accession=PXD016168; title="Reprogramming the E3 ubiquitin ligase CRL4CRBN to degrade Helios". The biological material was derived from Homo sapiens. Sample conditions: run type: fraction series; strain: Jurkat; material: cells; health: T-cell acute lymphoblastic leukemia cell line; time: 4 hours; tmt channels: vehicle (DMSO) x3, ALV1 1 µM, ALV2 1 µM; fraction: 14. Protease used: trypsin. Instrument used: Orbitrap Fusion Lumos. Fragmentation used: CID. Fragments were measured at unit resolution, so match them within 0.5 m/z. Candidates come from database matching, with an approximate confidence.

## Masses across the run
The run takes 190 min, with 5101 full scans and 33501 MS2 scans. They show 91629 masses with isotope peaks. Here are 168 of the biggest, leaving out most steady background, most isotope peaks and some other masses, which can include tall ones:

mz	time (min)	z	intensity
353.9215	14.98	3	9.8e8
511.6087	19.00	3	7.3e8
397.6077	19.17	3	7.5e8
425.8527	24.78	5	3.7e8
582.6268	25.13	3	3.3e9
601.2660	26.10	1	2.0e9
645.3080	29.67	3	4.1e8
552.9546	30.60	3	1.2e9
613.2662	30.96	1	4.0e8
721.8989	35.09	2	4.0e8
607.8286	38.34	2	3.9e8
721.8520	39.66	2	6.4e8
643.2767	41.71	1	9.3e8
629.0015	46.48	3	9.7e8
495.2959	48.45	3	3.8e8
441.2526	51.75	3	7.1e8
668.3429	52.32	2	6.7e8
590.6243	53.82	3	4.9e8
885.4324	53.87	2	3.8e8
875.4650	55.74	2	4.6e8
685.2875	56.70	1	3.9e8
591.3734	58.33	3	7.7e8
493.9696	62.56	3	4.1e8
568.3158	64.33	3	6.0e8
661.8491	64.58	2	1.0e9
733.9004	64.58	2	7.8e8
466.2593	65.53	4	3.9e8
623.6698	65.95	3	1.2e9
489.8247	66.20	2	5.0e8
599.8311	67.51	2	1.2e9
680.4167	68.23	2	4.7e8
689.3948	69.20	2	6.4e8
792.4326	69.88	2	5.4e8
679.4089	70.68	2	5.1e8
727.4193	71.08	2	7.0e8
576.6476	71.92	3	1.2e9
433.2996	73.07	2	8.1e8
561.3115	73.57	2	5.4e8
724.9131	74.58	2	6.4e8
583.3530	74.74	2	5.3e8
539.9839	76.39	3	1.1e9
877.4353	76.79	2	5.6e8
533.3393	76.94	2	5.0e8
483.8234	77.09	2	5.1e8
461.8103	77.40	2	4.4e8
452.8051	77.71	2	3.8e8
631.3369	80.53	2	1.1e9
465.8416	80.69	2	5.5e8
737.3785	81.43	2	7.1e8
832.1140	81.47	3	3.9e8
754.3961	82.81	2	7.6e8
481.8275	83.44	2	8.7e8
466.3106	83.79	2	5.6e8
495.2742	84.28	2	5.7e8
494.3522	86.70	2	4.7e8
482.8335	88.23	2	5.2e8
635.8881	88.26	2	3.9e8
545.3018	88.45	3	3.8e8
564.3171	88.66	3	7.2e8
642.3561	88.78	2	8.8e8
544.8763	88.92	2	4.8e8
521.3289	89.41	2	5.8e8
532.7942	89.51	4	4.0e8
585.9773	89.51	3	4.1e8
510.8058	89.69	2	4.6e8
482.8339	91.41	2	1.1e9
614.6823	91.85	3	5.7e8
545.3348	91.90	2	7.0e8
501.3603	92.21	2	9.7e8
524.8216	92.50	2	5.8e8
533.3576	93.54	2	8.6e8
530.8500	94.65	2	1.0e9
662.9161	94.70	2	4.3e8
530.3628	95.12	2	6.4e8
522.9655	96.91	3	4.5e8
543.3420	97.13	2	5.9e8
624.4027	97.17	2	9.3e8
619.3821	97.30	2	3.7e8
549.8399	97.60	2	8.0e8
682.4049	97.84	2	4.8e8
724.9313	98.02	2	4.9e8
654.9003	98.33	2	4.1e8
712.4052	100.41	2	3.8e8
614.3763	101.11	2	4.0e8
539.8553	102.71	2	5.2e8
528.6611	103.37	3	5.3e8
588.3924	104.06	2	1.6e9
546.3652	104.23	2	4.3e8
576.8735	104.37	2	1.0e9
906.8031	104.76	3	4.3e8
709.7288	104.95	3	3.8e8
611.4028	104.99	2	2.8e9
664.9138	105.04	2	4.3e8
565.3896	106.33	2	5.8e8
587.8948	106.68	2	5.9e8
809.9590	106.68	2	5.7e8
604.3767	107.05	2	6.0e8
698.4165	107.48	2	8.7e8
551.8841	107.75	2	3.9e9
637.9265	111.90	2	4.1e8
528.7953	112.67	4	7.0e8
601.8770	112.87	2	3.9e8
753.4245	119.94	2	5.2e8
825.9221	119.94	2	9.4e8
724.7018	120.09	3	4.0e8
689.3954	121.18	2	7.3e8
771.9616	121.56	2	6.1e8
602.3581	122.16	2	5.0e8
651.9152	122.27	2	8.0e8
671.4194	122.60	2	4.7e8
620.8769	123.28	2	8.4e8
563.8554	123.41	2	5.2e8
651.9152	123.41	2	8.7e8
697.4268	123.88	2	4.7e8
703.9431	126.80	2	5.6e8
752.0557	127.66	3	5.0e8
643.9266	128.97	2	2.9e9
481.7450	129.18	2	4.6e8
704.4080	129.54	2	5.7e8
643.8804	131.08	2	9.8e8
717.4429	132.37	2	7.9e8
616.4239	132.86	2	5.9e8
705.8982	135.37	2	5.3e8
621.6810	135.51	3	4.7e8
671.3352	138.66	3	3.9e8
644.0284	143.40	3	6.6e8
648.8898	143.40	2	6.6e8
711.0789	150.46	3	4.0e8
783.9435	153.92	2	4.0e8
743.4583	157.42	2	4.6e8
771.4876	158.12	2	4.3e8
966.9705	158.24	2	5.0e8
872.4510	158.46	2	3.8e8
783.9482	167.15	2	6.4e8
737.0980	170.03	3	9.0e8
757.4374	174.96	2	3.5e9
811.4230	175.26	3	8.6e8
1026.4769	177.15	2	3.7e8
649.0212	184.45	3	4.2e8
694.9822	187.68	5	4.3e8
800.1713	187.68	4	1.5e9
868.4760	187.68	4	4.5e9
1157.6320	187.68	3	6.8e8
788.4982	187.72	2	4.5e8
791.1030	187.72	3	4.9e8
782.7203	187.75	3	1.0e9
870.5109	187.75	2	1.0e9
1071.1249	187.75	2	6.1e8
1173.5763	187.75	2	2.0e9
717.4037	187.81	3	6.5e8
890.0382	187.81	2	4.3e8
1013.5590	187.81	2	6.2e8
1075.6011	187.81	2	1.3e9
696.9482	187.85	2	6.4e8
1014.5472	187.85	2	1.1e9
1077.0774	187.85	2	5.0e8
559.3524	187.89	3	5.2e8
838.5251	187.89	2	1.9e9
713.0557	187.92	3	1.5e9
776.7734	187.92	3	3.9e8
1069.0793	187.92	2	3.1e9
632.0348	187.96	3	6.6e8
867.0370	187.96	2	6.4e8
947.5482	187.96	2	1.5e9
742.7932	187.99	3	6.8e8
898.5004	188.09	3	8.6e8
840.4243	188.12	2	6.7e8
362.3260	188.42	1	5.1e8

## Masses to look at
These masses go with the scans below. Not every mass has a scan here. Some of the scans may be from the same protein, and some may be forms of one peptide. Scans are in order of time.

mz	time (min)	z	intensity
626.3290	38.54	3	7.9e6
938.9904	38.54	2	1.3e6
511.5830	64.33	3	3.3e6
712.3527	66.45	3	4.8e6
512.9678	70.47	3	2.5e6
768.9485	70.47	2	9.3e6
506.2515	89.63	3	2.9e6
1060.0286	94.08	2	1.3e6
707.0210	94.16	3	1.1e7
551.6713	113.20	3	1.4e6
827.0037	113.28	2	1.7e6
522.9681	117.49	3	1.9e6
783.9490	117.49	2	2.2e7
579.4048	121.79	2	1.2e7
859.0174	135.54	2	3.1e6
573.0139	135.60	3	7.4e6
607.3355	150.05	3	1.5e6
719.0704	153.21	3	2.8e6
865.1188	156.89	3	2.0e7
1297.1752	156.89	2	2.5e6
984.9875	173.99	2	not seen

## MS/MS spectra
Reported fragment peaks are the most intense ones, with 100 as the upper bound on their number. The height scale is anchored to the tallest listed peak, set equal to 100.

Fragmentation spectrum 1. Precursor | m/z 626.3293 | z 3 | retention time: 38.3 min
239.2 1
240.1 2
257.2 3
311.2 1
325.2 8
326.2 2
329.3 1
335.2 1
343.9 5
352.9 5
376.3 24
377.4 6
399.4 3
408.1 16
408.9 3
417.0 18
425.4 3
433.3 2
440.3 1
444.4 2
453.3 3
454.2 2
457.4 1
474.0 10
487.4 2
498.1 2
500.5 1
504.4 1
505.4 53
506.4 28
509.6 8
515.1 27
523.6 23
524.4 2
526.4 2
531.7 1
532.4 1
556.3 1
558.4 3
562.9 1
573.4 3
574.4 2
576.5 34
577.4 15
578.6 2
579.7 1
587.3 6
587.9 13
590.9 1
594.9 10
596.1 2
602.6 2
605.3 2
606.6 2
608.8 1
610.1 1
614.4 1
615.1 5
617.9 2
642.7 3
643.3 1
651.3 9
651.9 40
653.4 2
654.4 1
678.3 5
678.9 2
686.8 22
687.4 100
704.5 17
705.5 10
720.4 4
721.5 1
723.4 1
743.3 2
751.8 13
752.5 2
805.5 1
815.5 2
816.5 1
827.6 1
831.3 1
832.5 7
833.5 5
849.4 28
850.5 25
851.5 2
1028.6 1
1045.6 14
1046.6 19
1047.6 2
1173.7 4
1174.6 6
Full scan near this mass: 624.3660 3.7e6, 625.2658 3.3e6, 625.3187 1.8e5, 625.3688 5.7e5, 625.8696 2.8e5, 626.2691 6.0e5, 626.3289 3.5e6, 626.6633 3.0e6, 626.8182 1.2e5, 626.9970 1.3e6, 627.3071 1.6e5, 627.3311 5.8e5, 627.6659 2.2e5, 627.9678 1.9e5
Labelled peaks: 352.9 [y4^2] | 376.3 [y1] | 377.4 [y1 iso1] | 417.0 [y5^2] | 474.0 [b6^2] | 487.4 [y2-H2O] | 505.4 [y2] | 515.1 [y7^2] | 523.6 [b7^2] | 558.4 [y3-H2O] | 573.4 [b3] | 576.5 [y3] | 577.4 [y3 iso1] | 587.3 [b8^2] | 651.3 [b9^2] | 686.8 [b10^2] | 704.5 [y4] | 705.5 [y4 iso1] | 720.4 [b4] | 721.5 [b4 iso1] | 751.8 [b11^2] | 815.5 [y5-NH3] | 816.5 [y5-NH3 iso1] | 832.5 [y5] | 833.5 [y5 iso1] | 849.4 [b5] | 1045.6 [b7] | 1173.7 [b8]
Suggested sequence: [TMT6plex]-DVEM[Oxidation]EPVQQAEK[TMT6plex]
Estimated confidence: high, 99%
Protein: Rho-associated protein kinase 1 (ROCK1, Q13464)

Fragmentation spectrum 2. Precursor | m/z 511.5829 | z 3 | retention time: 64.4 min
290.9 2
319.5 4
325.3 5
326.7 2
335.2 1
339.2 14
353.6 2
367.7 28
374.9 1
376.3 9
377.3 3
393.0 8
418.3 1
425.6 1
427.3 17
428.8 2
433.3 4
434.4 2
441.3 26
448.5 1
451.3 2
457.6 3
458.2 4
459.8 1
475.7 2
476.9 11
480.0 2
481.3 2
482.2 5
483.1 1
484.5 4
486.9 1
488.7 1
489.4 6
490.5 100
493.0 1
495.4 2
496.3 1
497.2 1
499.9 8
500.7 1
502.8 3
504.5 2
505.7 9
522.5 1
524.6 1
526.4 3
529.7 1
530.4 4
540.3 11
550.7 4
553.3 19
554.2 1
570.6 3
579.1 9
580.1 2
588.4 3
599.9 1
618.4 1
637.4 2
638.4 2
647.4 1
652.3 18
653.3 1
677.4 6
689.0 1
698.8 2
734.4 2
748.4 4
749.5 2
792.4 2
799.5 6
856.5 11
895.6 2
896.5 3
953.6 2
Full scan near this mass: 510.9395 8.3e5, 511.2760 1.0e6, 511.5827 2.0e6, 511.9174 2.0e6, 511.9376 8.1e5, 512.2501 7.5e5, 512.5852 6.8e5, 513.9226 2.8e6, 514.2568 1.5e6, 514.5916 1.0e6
Labelled peaks: 339.2 [b3^2] | 367.7 [b4^2] | 441.3 [b5^2] | 482.2 [y3] | 483.1 [y3 iso1] | 490.5 [b6^2] | 505.7 [precursor-H2O^3] | 526.4 [b7^2] | 540.3 [b2] | 553.3 [y4] | 554.2 [y4 iso1] | 652.3 [y5] | 653.3 [y5 iso1] | 677.4 [b3] | 734.4 [b4] | 799.5 [y6] | 856.5 [y7]
Suggested sequence: [TMT6plex]-YFHGFVAM[Oxidation]C[Carbamidomethyl]R
Estimated confidence: high, 99%
Protein: Chromodomain-helicase-DNA-binding protein 8 (CHD8, Q9HCK8)

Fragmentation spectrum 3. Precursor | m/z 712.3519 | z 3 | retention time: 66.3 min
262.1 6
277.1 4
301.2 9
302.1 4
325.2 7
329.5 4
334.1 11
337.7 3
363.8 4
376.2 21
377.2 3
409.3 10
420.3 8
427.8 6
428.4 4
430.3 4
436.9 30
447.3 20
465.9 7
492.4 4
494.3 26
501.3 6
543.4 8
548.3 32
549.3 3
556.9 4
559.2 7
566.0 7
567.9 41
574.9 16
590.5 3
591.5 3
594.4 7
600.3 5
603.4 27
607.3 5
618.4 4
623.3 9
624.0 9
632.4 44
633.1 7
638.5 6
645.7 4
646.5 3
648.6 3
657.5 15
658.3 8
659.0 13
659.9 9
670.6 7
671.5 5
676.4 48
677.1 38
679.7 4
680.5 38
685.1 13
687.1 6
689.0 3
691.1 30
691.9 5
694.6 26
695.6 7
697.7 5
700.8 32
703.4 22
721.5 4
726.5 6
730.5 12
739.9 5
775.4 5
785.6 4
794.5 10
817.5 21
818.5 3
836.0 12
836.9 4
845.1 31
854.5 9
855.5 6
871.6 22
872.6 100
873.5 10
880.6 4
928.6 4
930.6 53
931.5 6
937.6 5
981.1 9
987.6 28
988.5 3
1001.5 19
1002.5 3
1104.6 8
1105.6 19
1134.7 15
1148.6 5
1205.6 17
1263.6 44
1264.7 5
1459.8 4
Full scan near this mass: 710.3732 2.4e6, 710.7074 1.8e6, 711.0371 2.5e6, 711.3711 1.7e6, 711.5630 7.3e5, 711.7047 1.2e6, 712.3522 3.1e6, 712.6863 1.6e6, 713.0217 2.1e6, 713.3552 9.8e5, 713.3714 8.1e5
Labelled peaks: 262.1 [y2] | 301.2 [b1] | 376.2 [y3] | 377.2 [y3 iso1] | 409.3 [b5^2] | 436.9 [y8^2] | 447.3 [y4] | 494.3 [b7^2] | 501.3 [y9^2] | 543.4 [b3] | 548.3 [y5] | 549.3 [y5 iso1] | 567.9 [b8^2] | 574.9 [y10^2] | 603.4 [y11^2] | 623.3 [b9-H2O^2] | 632.4 [b9^2] | 657.5 [b4] | 676.4 [y6] | 680.5 [b10^2] | 730.5 [b11^2] | 739.9 [y13^2] | 775.4 [y7] | 794.5 [b12^2] | 817.5 [b5] | 818.5 [b5 iso1] | 836.0 [b13-H2O^2] | 845.1 [b13^2] | 854.5 [y8-H2O] | 871.6 [b14-H2O^2] | 872.6 [y8] | 873.5 [y8 iso1] | 880.6 [b14^2] | 930.6 [b6] | 931.5 [b6 iso1] | 937.6 [b15^2] | 981.1 [b16^2] | 987.6 [b7] | 988.5 [b7 iso1] | 1001.5 [y9] | 1002.5 [y9 iso1] | 1134.7 [b8] | 1148.6 [y10] | 1205.6 [y11] | 1263.6 [b9] | 1264.7 [b9 iso1] | 1459.8 [b11]
Suggested sequence: [TMT6plex]-AELNC[Carbamidomethyl]LGM[Oxidation]EPVQTANSR
Estimated confidence: high, 99%
Protein: Chromodomain-helicase-DNA-binding protein 8 (CHD8, Q9HCK8)

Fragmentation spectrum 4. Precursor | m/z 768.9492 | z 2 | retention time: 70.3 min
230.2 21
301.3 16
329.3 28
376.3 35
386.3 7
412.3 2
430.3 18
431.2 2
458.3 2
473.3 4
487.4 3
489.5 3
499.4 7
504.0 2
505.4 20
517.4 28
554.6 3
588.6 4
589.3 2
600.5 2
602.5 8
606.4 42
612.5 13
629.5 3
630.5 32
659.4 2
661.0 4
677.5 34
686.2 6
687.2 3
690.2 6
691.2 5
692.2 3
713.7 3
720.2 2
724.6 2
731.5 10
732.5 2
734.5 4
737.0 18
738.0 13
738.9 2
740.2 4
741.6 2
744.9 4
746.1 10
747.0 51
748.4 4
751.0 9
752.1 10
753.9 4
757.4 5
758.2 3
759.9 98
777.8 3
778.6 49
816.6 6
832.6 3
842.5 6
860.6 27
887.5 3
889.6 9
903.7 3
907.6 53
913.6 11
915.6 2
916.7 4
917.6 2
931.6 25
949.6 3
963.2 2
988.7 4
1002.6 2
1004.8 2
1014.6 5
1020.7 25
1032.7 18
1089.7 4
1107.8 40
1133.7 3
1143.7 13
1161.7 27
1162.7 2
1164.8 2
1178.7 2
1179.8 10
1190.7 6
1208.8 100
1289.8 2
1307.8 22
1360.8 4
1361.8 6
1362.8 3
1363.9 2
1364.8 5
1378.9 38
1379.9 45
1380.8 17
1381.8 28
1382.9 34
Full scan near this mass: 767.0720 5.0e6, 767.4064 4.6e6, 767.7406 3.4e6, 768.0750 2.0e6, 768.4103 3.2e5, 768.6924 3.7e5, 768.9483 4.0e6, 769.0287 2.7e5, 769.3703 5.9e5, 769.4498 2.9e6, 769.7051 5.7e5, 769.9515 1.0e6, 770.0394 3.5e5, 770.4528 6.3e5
Labelled peaks: 301.3 [a1] | 329.3 [b1] | 376.3 [y1] | 412.3 [b2-H2O] | 430.3 [b2] | 431.2 [b2 iso1] | 487.4 [y2-H2O] | 489.5 [a3] | 499.4 [b3-H2O] | 505.4 [y2] | 517.4 [b3] | 589.3 [y3-NH3] | 602.5 [a4] | 606.4 [y3] | 612.5 [b4-H2O] | 630.5 [b4] | 659.4 [y4-H2O] | 677.5 [y4] | 731.5 [a5] | 741.6 [b5-H2O] | 759.9 [precursor-H2O^2] | 778.6 [y5] | 832.6 [a6] | 842.5 [b6-H2O] | 860.6 [b6] | 889.6 [y6-H2O] | 903.7 [a7] | 907.6 [y6] | 913.6 [b7-H2O] | 931.6 [b7] | 1002.6 [y7-H2O] | 1014.6 [b8-H2O] | 1020.7 [y7] | 1032.7 [b8] | 1089.7 [y8-H2O] | 1107.8 [y8] | 1133.7 [a9] | 1143.7 [b9-H2O] | 1161.7 [b9] | 1162.7 [b9 iso1] | 1190.7 [y9-H2O] | 1208.8 [y9]
Suggested sequence: [TMT6plex]-VTSLETATEK[TMT6plex]
Estimated confidence: high, 99%
Protein: Protein Daple (CCDC88C, Q9P219)

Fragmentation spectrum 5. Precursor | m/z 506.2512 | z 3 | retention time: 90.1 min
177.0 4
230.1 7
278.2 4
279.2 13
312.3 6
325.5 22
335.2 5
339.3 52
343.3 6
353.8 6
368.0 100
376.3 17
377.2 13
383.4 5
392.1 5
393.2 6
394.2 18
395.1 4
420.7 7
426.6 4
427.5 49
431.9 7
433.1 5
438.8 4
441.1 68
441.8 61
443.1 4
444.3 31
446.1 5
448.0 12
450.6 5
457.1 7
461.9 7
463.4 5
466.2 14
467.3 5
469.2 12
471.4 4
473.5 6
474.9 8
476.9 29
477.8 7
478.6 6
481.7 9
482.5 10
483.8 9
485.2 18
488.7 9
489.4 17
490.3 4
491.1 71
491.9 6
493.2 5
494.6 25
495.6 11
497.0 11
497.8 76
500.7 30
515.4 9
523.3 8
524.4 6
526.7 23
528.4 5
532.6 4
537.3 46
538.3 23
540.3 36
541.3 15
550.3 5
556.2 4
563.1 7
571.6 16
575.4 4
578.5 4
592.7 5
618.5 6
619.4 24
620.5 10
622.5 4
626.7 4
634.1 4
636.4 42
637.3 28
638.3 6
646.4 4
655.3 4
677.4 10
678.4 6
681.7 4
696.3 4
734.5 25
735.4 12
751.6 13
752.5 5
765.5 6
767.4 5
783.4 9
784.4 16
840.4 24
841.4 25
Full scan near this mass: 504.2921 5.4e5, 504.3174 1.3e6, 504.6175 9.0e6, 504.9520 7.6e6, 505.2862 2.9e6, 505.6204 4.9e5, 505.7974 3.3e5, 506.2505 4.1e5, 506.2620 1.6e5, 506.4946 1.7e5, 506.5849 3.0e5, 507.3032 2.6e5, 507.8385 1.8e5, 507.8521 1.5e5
Relative to scan 2, the neutral mass is about 16.00 Da lighter. The peaks in common include scan 2's b2, b3, b3^2, b4, b4^2 and b5^2. Moved by the same mass: that scan's y3 to 466.2, y4 to 537.3, y5 to 636.4, y6 to 783.4, y7 to 840.4.
Labelled peaks: 335.2 [y2] | 339.3 [b3^2] | 368.0 [b4^2] | 393.2 [b1] | 420.7 [y7^2] | 441.1 [b5^2] | 466.2 [y3] | 467.3 [y3 iso1] | 489.4 [y8^2] | 491.1 [b6^2] | 500.7 [precursor-H2O^3] | 537.3 [y4] | 540.3 [b2] | 541.3 [b2 iso1] | 636.4 [y5] | 677.4 [b3] | 678.4 [b3 iso1] | 734.5 [b4] | 735.4 [b4 iso1] | 783.4 [y6] | 840.4 [y7]
Suggested sequence: [TMT6plex]-YFHGFVAMC[Carbamidomethyl]R
Estimated confidence: high, 99%
Protein: Chromodomain-helicase-DNA-binding protein 8 (CHD8, Q9HCK8)

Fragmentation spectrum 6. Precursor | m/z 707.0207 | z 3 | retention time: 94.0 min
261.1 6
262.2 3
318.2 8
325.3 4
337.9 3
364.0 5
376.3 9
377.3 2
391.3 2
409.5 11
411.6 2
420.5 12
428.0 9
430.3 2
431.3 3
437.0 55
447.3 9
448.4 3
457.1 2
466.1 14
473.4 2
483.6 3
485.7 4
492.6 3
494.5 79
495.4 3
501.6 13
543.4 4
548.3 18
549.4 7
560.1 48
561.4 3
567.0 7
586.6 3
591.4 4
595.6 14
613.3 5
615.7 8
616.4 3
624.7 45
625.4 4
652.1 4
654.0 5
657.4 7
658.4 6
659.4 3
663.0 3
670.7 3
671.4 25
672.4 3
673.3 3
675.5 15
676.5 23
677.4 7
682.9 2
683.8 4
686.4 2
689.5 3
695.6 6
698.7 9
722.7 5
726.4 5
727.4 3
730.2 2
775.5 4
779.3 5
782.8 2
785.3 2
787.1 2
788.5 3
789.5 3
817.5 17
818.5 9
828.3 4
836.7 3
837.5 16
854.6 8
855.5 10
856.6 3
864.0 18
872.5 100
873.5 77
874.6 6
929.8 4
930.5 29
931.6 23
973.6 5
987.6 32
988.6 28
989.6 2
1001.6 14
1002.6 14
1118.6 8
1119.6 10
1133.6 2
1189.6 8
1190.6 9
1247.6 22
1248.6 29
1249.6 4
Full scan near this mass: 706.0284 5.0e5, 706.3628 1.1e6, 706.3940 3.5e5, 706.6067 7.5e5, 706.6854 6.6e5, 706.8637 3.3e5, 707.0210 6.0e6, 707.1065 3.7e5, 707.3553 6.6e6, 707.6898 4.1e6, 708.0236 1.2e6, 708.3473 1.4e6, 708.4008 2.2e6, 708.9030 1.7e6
Relative to scan 3, the neutral mass is about 15.99 Da lighter. Shared peaks include scan 3's y3, y4, y5, y6, y7, y8^2, y9 and y9^2. Moved by the same mass, divided by the ion's charge: that scan's b8 to 1118.6, b8^2 to 560.1, b9 to 1247.6, b9^2 to 624.7, y10^2 to 567.0.
Labelled peaks: 376.3 [y3] | 377.3 [y3 iso1] | 409.5 [b5^2] | 428.0 [y8-H2O^2] | 437.0 [y8^2] | 447.3 [y4] | 448.4 [y4 iso1] | 466.1 [b6^2] | 494.5 [b7^2] | 501.6 [y9^2] | 543.4 [b3] | 548.3 [y5] | 549.4 [y5 iso1] | 560.1 [b8^2] | 567.0 [y10^2] | 595.6 [y11^2] | 624.7 [b9^2] | 657.4 [b4] | 676.5 [y6] | 677.4 [y6 iso1] | 775.5 [y7] | 817.5 [b5] | 818.5 [b5 iso1] | 855.5 [y8-NH3] | 856.6 [y8-NH3 iso1] | 872.5 [y8 or b14^2] | 930.5 [b6] | 987.6 [b7] | 1001.6 [y9] | 1118.6 [b8] | 1189.6 [y11] | 1247.6 [b9]
Suggested sequence: [TMT6plex]-AELNC[Carbamidomethyl]LGMEPVQTANSR
Estimated confidence: high, 99%
Protein: Chromodomain-helicase-DNA-binding protein 8 (CHD8, Q9HCK8)

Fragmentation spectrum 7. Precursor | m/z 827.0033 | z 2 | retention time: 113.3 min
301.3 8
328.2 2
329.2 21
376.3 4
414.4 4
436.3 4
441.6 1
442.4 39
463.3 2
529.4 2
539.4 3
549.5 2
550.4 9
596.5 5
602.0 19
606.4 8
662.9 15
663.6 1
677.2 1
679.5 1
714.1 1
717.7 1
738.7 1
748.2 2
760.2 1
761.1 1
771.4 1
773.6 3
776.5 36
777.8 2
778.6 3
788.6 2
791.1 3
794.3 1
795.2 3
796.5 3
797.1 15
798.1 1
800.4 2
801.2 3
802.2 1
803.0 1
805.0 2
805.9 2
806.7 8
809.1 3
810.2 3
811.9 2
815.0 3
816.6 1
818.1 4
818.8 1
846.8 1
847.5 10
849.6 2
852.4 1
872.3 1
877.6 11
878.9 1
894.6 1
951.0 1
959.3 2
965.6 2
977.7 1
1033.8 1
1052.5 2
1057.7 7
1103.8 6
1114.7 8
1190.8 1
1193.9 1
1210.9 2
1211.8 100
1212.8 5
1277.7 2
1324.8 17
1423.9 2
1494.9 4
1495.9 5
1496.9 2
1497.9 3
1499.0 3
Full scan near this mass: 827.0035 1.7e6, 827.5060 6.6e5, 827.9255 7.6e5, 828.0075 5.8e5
Labelled peaks: 301.3 [a1] | 329.2 [b1] | 376.3 [y1] | 414.4 [a2] | 442.4 [b2] | 529.4 [y8^2] | 539.4 [b3] | 550.4 [y3] | 596.5 [b4] | 606.4 [y10^2] | 662.9 [y11^2] | 776.5 [y5] | 778.6 [a6] | 806.7 [b6] | 818.1 [precursor-H2O^2] | 847.5 [y6] | 877.6 [b7] | 1057.7 [y8] | 1103.8 [b9] | 1114.7 [y9] | 1211.8 [y10] | 1212.8 [y10 iso1] | 1324.8 [y11]
Suggested sequence: [TMT6plex]-VLPGPIAPESSK[TMT6plex]
Estimated confidence: high, 99%
Protein: Chromodomain-helicase-DNA-binding protein 8 (CHD8, Q9HCK8)

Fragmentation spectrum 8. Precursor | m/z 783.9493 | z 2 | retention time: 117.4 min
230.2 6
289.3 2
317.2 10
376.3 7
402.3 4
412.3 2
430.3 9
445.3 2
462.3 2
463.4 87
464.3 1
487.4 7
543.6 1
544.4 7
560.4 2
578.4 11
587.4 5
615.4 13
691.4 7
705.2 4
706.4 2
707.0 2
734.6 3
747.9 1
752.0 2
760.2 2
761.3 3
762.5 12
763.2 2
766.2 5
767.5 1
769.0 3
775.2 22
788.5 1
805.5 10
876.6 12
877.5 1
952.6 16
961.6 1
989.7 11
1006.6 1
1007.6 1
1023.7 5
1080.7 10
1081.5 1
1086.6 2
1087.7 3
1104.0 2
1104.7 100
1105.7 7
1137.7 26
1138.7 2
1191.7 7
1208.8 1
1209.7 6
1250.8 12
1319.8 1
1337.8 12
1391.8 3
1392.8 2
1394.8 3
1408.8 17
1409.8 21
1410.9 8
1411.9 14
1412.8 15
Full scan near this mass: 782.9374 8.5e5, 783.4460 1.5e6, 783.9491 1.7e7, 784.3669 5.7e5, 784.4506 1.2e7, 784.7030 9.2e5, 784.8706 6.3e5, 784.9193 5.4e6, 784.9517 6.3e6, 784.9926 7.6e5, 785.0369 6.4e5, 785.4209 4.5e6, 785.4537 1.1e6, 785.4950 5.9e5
Labelled peaks: 289.3 [a1] | 317.2 [b1] | 376.3 [y1] | 402.3 [a2] | 412.3 [b2-H2O] | 430.3 [b2] | 463.4 [y2] | 464.3 [y2 iso1] | 487.4 [b3] | 544.4 [b4] | 578.4 [y3] | 587.4 [a5] | 615.4 [b5] | 691.4 [y4] | 734.6 [a6] | 762.5 [b6] | 775.2 [precursor-H2O^2] | 805.5 [y5] | 876.6 [b7] | 877.5 [b7 iso1] | 952.6 [y6] | 989.7 [b8] | 1023.7 [y7] | 1080.7 [y8] | 1081.5 [y8 iso1] | 1086.6 [b9-H2O] | 1087.7 [b9-NH3] | 1104.7 [b9] | 1105.7 [b9 iso1] | 1137.7 [y9] | 1138.7 [y9 iso1] | 1191.7 [b10] | 1250.8 [y10]
Suggested sequence: [TMT6plex]-SLGGAFNLDSK[TMT6plex]
Estimated confidence: high, 99%
Protein: Cap-specific mRNA (nucleoside-2'-O-)-methyltransferase 2 (CMTR2, Q8IYT2)

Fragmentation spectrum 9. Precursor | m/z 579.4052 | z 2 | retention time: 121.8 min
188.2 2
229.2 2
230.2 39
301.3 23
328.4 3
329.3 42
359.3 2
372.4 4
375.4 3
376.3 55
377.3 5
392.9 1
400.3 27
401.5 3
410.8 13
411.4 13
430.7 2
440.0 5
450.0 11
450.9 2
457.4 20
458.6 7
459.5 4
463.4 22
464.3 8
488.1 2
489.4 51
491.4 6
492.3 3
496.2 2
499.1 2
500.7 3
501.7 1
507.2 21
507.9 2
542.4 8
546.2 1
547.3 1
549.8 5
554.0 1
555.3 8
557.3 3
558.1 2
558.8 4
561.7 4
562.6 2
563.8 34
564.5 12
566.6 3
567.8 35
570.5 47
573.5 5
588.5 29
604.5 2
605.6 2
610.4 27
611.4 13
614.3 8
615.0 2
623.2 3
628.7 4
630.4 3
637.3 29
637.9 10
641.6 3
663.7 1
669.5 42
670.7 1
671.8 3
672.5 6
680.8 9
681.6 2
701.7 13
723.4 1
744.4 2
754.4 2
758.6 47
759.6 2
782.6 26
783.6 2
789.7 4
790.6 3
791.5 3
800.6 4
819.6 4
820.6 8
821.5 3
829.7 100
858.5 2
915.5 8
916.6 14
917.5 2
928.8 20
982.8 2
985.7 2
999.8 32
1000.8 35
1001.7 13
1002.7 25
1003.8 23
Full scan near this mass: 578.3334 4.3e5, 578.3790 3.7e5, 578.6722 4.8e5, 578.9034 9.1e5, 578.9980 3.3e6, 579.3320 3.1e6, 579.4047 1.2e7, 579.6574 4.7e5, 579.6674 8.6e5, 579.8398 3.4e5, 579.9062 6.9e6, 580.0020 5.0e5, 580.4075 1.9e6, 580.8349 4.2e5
Labelled peaks: 301.3 [a1] | 329.3 [b1] | 372.4 [a2] | 376.3 [y1] | 377.3 [y1 iso1] | 400.3 [b2] | 457.4 [b3] | 489.4 [y2] | 542.4 [a4] | 588.5 [y3] | 641.6 [a5] | 669.5 [b5] | 670.7 [b5 iso1] | 701.7 [y4] | 758.6 [y5] | 759.6 [y5 iso1] | 782.6 [b6] | 783.6 [b6 iso1] | 829.7 [y6]
Suggested sequence: [TMT6plex]-VAGLVLK[TMT6plex]
Estimated confidence: high, 99%
Protein: LisH domain-containing protein ARMC9 (ARMC9, Q7Z3E5)

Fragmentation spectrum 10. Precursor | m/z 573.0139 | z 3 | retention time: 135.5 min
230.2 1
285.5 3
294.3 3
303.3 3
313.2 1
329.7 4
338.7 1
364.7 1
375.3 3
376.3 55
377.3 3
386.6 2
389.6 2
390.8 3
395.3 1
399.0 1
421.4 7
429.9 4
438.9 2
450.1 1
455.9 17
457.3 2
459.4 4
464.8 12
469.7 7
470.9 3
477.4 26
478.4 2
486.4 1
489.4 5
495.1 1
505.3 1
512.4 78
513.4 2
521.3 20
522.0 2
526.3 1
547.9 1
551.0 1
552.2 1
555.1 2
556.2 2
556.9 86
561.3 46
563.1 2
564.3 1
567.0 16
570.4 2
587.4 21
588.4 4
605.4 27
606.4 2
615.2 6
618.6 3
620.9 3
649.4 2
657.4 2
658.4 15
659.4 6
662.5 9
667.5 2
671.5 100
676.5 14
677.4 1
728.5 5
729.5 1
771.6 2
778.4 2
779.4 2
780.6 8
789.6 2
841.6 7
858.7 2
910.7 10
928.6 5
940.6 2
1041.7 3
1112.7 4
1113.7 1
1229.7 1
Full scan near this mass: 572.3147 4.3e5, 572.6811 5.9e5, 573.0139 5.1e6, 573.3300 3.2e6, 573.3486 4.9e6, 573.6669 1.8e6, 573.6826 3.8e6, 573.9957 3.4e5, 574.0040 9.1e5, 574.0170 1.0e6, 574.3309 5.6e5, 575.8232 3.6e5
Labelled peaks: 303.3 [y3^2] | 376.3 [y1] | 377.3 [y1 iso1] | 421.4 [b6^2] | 429.9 [y6-H2O^2] | 455.9 [b7-H2O^2] | 459.4 [y2-H2O] | 464.8 [b7^2] | 477.4 [y2] | 478.4 [y2 iso1] | 512.4 [b8-H2O^2] | 521.3 [b8^2] | 556.9 [b9^2] | 567.0 [precursor-H2O^3] | 587.4 [y9^2 or y3-H2O] | 605.4 [y3] | 606.4 [y3 iso1] | 620.9 [b10^2] | 658.4 [y4-H2O] | 662.5 [b11-H2O^2] | 671.5 [b11^2] | 676.5 [y4] | 677.4 [y4 iso1] | 728.5 [b5] | 729.5 [b5 iso1] | 841.6 [b6] | 910.7 [b7-H2O] | 928.6 [b7] | 1041.7 [b8] | 1112.7 [b9] | 1113.7 [b9 iso1]
Suggested sequence: [TMT6plex]-AQDLALSLAQTK[TMT6plex]
Estimated confidence: high, 99%
Protein: Centrosome-associated protein CEP250 (CEP250, Q9BV73)

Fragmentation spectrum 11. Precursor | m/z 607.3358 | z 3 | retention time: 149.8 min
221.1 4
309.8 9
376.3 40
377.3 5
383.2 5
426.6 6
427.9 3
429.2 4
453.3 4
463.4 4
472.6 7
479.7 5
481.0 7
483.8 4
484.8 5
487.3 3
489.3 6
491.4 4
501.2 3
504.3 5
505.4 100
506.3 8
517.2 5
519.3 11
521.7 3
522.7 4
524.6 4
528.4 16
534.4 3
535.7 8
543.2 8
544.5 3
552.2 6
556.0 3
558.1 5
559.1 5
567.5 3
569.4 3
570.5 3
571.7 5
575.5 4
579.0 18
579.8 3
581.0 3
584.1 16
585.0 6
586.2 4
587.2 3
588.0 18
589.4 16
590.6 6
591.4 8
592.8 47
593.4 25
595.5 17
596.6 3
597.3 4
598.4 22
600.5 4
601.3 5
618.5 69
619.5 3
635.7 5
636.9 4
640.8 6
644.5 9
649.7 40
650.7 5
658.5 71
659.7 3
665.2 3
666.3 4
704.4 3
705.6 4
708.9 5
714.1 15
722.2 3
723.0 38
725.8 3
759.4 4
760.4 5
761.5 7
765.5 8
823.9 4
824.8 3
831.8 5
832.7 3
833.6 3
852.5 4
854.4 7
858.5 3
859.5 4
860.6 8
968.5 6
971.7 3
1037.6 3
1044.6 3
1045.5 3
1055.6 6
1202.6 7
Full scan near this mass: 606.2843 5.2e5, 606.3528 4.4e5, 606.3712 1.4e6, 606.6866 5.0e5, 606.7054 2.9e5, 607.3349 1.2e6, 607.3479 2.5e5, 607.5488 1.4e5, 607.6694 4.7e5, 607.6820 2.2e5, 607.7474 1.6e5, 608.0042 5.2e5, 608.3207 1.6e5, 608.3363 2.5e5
Labelled peaks: 309.8 [y3^2] | 376.3 [y1] | 377.3 [y1 iso1] | 505.4 [y2] | 506.3 [y2 iso1] | 519.3 [b10-H2O^2] | 528.4 [b10^2] | 569.4 [b5] | 592.8 [b11-H2O^2] | 618.5 [y3] | 619.5 [y3 iso1] | 649.7 [b12-H2O^2] | 658.5 [b12^2] | 714.1 [b13-H2O^2] | 723.0 [b13^2] | 765.5 [y4] | 852.5 [y5] | 854.4 [b8] | 968.5 [b9] | 1055.6 [b10] | 1202.6 [b11]
Suggested sequence: NVHFASVVNSFIEK[TMT6plex]
Estimated confidence: high, 99%
Protein: Nucleotide triphosphate diphosphatase NUDT15 (NUDT15, Q9NV35)

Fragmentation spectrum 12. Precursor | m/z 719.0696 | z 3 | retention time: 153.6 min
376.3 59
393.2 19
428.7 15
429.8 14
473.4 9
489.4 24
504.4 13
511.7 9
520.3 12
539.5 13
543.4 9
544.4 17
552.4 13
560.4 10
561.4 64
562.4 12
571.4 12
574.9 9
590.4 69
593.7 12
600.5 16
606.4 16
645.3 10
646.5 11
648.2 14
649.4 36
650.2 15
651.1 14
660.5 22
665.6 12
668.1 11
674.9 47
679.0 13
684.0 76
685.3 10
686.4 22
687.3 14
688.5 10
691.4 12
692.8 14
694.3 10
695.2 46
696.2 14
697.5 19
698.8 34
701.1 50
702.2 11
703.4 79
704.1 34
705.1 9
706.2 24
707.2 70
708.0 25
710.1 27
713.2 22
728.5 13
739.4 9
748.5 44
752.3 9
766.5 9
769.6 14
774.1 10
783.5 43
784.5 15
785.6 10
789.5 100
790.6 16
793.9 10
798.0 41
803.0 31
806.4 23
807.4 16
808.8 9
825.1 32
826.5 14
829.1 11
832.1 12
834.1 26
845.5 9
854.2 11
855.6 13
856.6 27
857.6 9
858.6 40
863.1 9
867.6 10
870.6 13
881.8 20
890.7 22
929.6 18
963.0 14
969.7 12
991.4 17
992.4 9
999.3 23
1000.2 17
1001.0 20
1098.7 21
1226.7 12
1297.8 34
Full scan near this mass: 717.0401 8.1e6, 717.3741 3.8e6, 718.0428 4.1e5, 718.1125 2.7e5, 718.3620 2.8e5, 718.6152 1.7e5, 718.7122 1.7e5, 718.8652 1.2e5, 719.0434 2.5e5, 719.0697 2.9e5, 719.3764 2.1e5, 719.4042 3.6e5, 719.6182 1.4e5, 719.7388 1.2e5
Labelled peaks: 376.3 [y1] | 489.4 [y2] | 590.4 [y3] | 600.5 [b4] | 649.4 [b11^2] | 728.5 [b5] | 783.5 [b13^2] | 825.1 [b14-H2O^2] | 834.1 [b14^2] | 856.6 [b7] | 857.6 [b7 iso1] | 858.6 [y5] | 870.6 [y14^2] | 890.7 [b15^2] | 929.6 [y6] | 969.7 [b8] | 1098.7 [b9] | 1226.7 [b10] | 1297.8 [b11]
Suggested sequence: [TMT6plex]-ADALQGALEQAHMTLK[TMT6plex]
Estimated confidence: high, 99%
Protein: Centrosome-associated protein CEP250 (CEP250, Q9BV73)

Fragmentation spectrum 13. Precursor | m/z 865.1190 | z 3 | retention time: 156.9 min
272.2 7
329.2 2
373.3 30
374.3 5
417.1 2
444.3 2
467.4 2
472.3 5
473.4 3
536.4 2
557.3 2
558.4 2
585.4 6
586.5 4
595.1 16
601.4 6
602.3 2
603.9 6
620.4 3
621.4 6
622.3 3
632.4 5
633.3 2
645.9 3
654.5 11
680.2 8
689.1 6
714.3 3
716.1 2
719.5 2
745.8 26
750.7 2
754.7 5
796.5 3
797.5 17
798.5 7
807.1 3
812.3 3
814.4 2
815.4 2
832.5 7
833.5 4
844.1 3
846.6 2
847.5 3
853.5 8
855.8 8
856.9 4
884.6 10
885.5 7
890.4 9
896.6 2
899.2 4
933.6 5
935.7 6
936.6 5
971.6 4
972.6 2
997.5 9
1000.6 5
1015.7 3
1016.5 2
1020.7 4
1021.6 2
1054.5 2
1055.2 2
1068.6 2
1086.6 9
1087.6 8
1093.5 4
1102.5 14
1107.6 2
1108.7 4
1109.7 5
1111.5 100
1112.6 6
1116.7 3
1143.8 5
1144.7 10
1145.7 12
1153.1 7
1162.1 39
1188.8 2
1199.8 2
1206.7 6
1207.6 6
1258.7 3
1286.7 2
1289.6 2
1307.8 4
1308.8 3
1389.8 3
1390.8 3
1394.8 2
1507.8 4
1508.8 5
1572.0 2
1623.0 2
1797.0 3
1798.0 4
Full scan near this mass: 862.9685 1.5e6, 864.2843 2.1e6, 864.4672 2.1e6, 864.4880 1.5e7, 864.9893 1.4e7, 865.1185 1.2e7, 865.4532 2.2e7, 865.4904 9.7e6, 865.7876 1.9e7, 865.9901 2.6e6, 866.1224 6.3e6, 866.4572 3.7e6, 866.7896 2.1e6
Labelled peaks: 272.2 [y2] | 373.3 [y3] | 374.3 [y3 iso1] | 601.4 [y5] | 602.3 [y5 iso1] | 632.4 [b4] | 633.3 [b4 iso1] | 654.5 [b11^2] | 719.5 [b5] | 745.8 [b13-H2O^2] | 797.5 [y7] | 798.5 [y7 iso1] | 832.5 [b6] | 833.5 [b6 iso1] | 884.6 [y8] | 885.5 [y8 iso1] | 890.4 [b16-H2O^2 or b16-NH3^2] | 933.6 [b7] | 971.6 [y9] | 997.5 [b18^2] | 1020.7 [b8] | 1021.6 [b8 iso1] | 1068.6 [y10-H2O] | 1086.6 [y10] | 1102.5 [b20-H2O^2 or b20-NH3^2] | 1111.5 [b20^2] | 1199.8 [y11] | 1206.7 [b10] | 1207.6 [b10 iso1] | 1286.7 [y12] | 1307.8 [b11] | 1308.8 [b11 iso1] | 1394.8 [b12] | 1507.8 [b13] | 1508.8 [b13 iso1] | 1623.0 [b14] | 1797.0 [b16] | 1798.0 [b16 iso1]
Suggested sequence: [TMT6plex]-SSEVSLTSSVTSLDSSPVDLTPR
Estimated confidence: high, 99%
Protein: 5'-AMP-activated protein kinase catalytic subunit alpha-1 (PRKAA1, Q13131)

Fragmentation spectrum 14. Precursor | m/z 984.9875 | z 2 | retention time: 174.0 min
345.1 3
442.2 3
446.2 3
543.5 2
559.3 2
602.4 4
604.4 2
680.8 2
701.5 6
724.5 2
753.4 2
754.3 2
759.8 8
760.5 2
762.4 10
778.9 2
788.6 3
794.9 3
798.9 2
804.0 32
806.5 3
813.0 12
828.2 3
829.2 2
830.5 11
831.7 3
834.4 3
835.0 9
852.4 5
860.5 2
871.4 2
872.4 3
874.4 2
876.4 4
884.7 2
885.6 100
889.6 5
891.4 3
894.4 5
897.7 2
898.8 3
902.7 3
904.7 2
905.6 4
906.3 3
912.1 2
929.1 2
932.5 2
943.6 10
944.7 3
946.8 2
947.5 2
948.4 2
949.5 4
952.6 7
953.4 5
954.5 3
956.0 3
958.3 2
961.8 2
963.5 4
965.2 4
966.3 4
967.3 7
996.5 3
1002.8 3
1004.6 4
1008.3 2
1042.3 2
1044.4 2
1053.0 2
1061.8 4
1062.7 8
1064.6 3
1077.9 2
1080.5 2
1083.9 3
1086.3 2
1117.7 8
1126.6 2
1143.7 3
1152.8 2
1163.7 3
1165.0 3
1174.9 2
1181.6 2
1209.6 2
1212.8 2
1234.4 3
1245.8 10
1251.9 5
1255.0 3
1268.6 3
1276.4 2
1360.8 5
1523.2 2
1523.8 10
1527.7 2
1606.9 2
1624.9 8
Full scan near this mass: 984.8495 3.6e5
Labelled peaks: 345.1 [y2] | 446.2 [y3] | 543.5 [b3] | 602.4 [a4] | 701.5 [b5] | 788.6 [b6] | 834.4 [y6-H2O] | 852.4 [y6] | 889.6 [b7] | 1004.6 [b8] | 1080.5 [y8] | 1117.7 [b9] | 1245.8 [b10] | 1268.6 [y10] | 1360.8 [b11] | 1523.8 [b12] | 1606.9 [b13-H2O] | 1624.9 [b13]
Suggested sequence: [TMT6plex]-IVTSASTDLQDYTYY
Estimated confidence: high, 99%
Protein: AP-2 complex subunit alpha-2 (AP2A2, O94973)

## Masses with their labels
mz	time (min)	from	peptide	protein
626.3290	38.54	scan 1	[TMT6plex]-DVEM[Oxidation]EPVQQAEK[TMT6plex]	ROCK1
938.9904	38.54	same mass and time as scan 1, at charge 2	[TMT6plex]-DVEM[Oxidation]EPVQQAEK[TMT6plex]	ROCK1
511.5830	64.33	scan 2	[TMT6plex]-YFHGFVAM[Oxidation]C[Carbamidomethyl]R	CHD8
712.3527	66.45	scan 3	[TMT6plex]-AELNC[Carbamidomethyl]LGM[Oxidation]EPVQTANSR	CHD8
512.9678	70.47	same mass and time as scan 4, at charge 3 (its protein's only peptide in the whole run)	[TMT6plex]-VTSLETATEK[TMT6plex]	CCDC88C (rests on one peptide)
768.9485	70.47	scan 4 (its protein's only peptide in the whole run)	[TMT6plex]-VTSLETATEK[TMT6plex]	CCDC88C (rests on one peptide)
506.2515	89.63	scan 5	[TMT6plex]-YFHGFVAMC[Carbamidomethyl]R	CHD8
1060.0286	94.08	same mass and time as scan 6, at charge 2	[TMT6plex]-AELNC[Carbamidomethyl]LGMEPVQTANSR	CHD8
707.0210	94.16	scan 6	[TMT6plex]-AELNC[Carbamidomethyl]LGMEPVQTANSR	CHD8
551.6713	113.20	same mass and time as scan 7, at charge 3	[TMT6plex]-VLPGPIAPESSK[TMT6plex]	CHD8
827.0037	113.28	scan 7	[TMT6plex]-VLPGPIAPESSK[TMT6plex]	CHD8
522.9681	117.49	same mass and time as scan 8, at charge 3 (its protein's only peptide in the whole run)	[TMT6plex]-SLGGAFNLDSK[TMT6plex]	CMTR2 (rests on one peptide)
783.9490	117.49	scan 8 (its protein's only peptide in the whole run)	[TMT6plex]-SLGGAFNLDSK[TMT6plex]	CMTR2 (rests on one peptide)
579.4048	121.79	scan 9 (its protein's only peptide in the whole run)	[TMT6plex]-VAGLVLK[TMT6plex]	ARMC9 (rests on one peptide)
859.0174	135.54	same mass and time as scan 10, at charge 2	[TMT6plex]-AQDLALSLAQTK[TMT6plex]	CEP250
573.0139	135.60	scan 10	[TMT6plex]-AQDLALSLAQTK[TMT6plex]	CEP250
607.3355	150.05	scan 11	NVHFASVVNSFIEK[TMT6plex]	NUDT15
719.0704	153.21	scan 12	[TMT6plex]-ADALQGALEQAHMTLK[TMT6plex]	CEP250
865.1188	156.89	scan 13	[TMT6plex]-SSEVSLTSSVTSLDSSPVDLTPR	PRKAA1
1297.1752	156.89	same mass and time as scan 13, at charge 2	[TMT6plex]-SSEVSLTSSVTSLDSSPVDLTPR	PRKAA1
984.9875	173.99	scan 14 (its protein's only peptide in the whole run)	[TMT6plex]-IVTSASTDLQDYTYY	AP2A2 (rests on one peptide)

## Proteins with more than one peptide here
- Scans 2, 3, 5, 6 and 7: 3 peptides of Chromodomain-helicase-DNA-binding protein 8 (CHD8, Q9HCK8). These scans cover residues 1846-1855, 2374-2390 and 2405-2416 of its 2581 residues.
- Scans 10 and 12: 2 peptides of Centrosome-associated protein CEP250 (CEP250, Q9BV73). These scans cover residues 1840-1855 and 2173-2184 of its 2442 residues.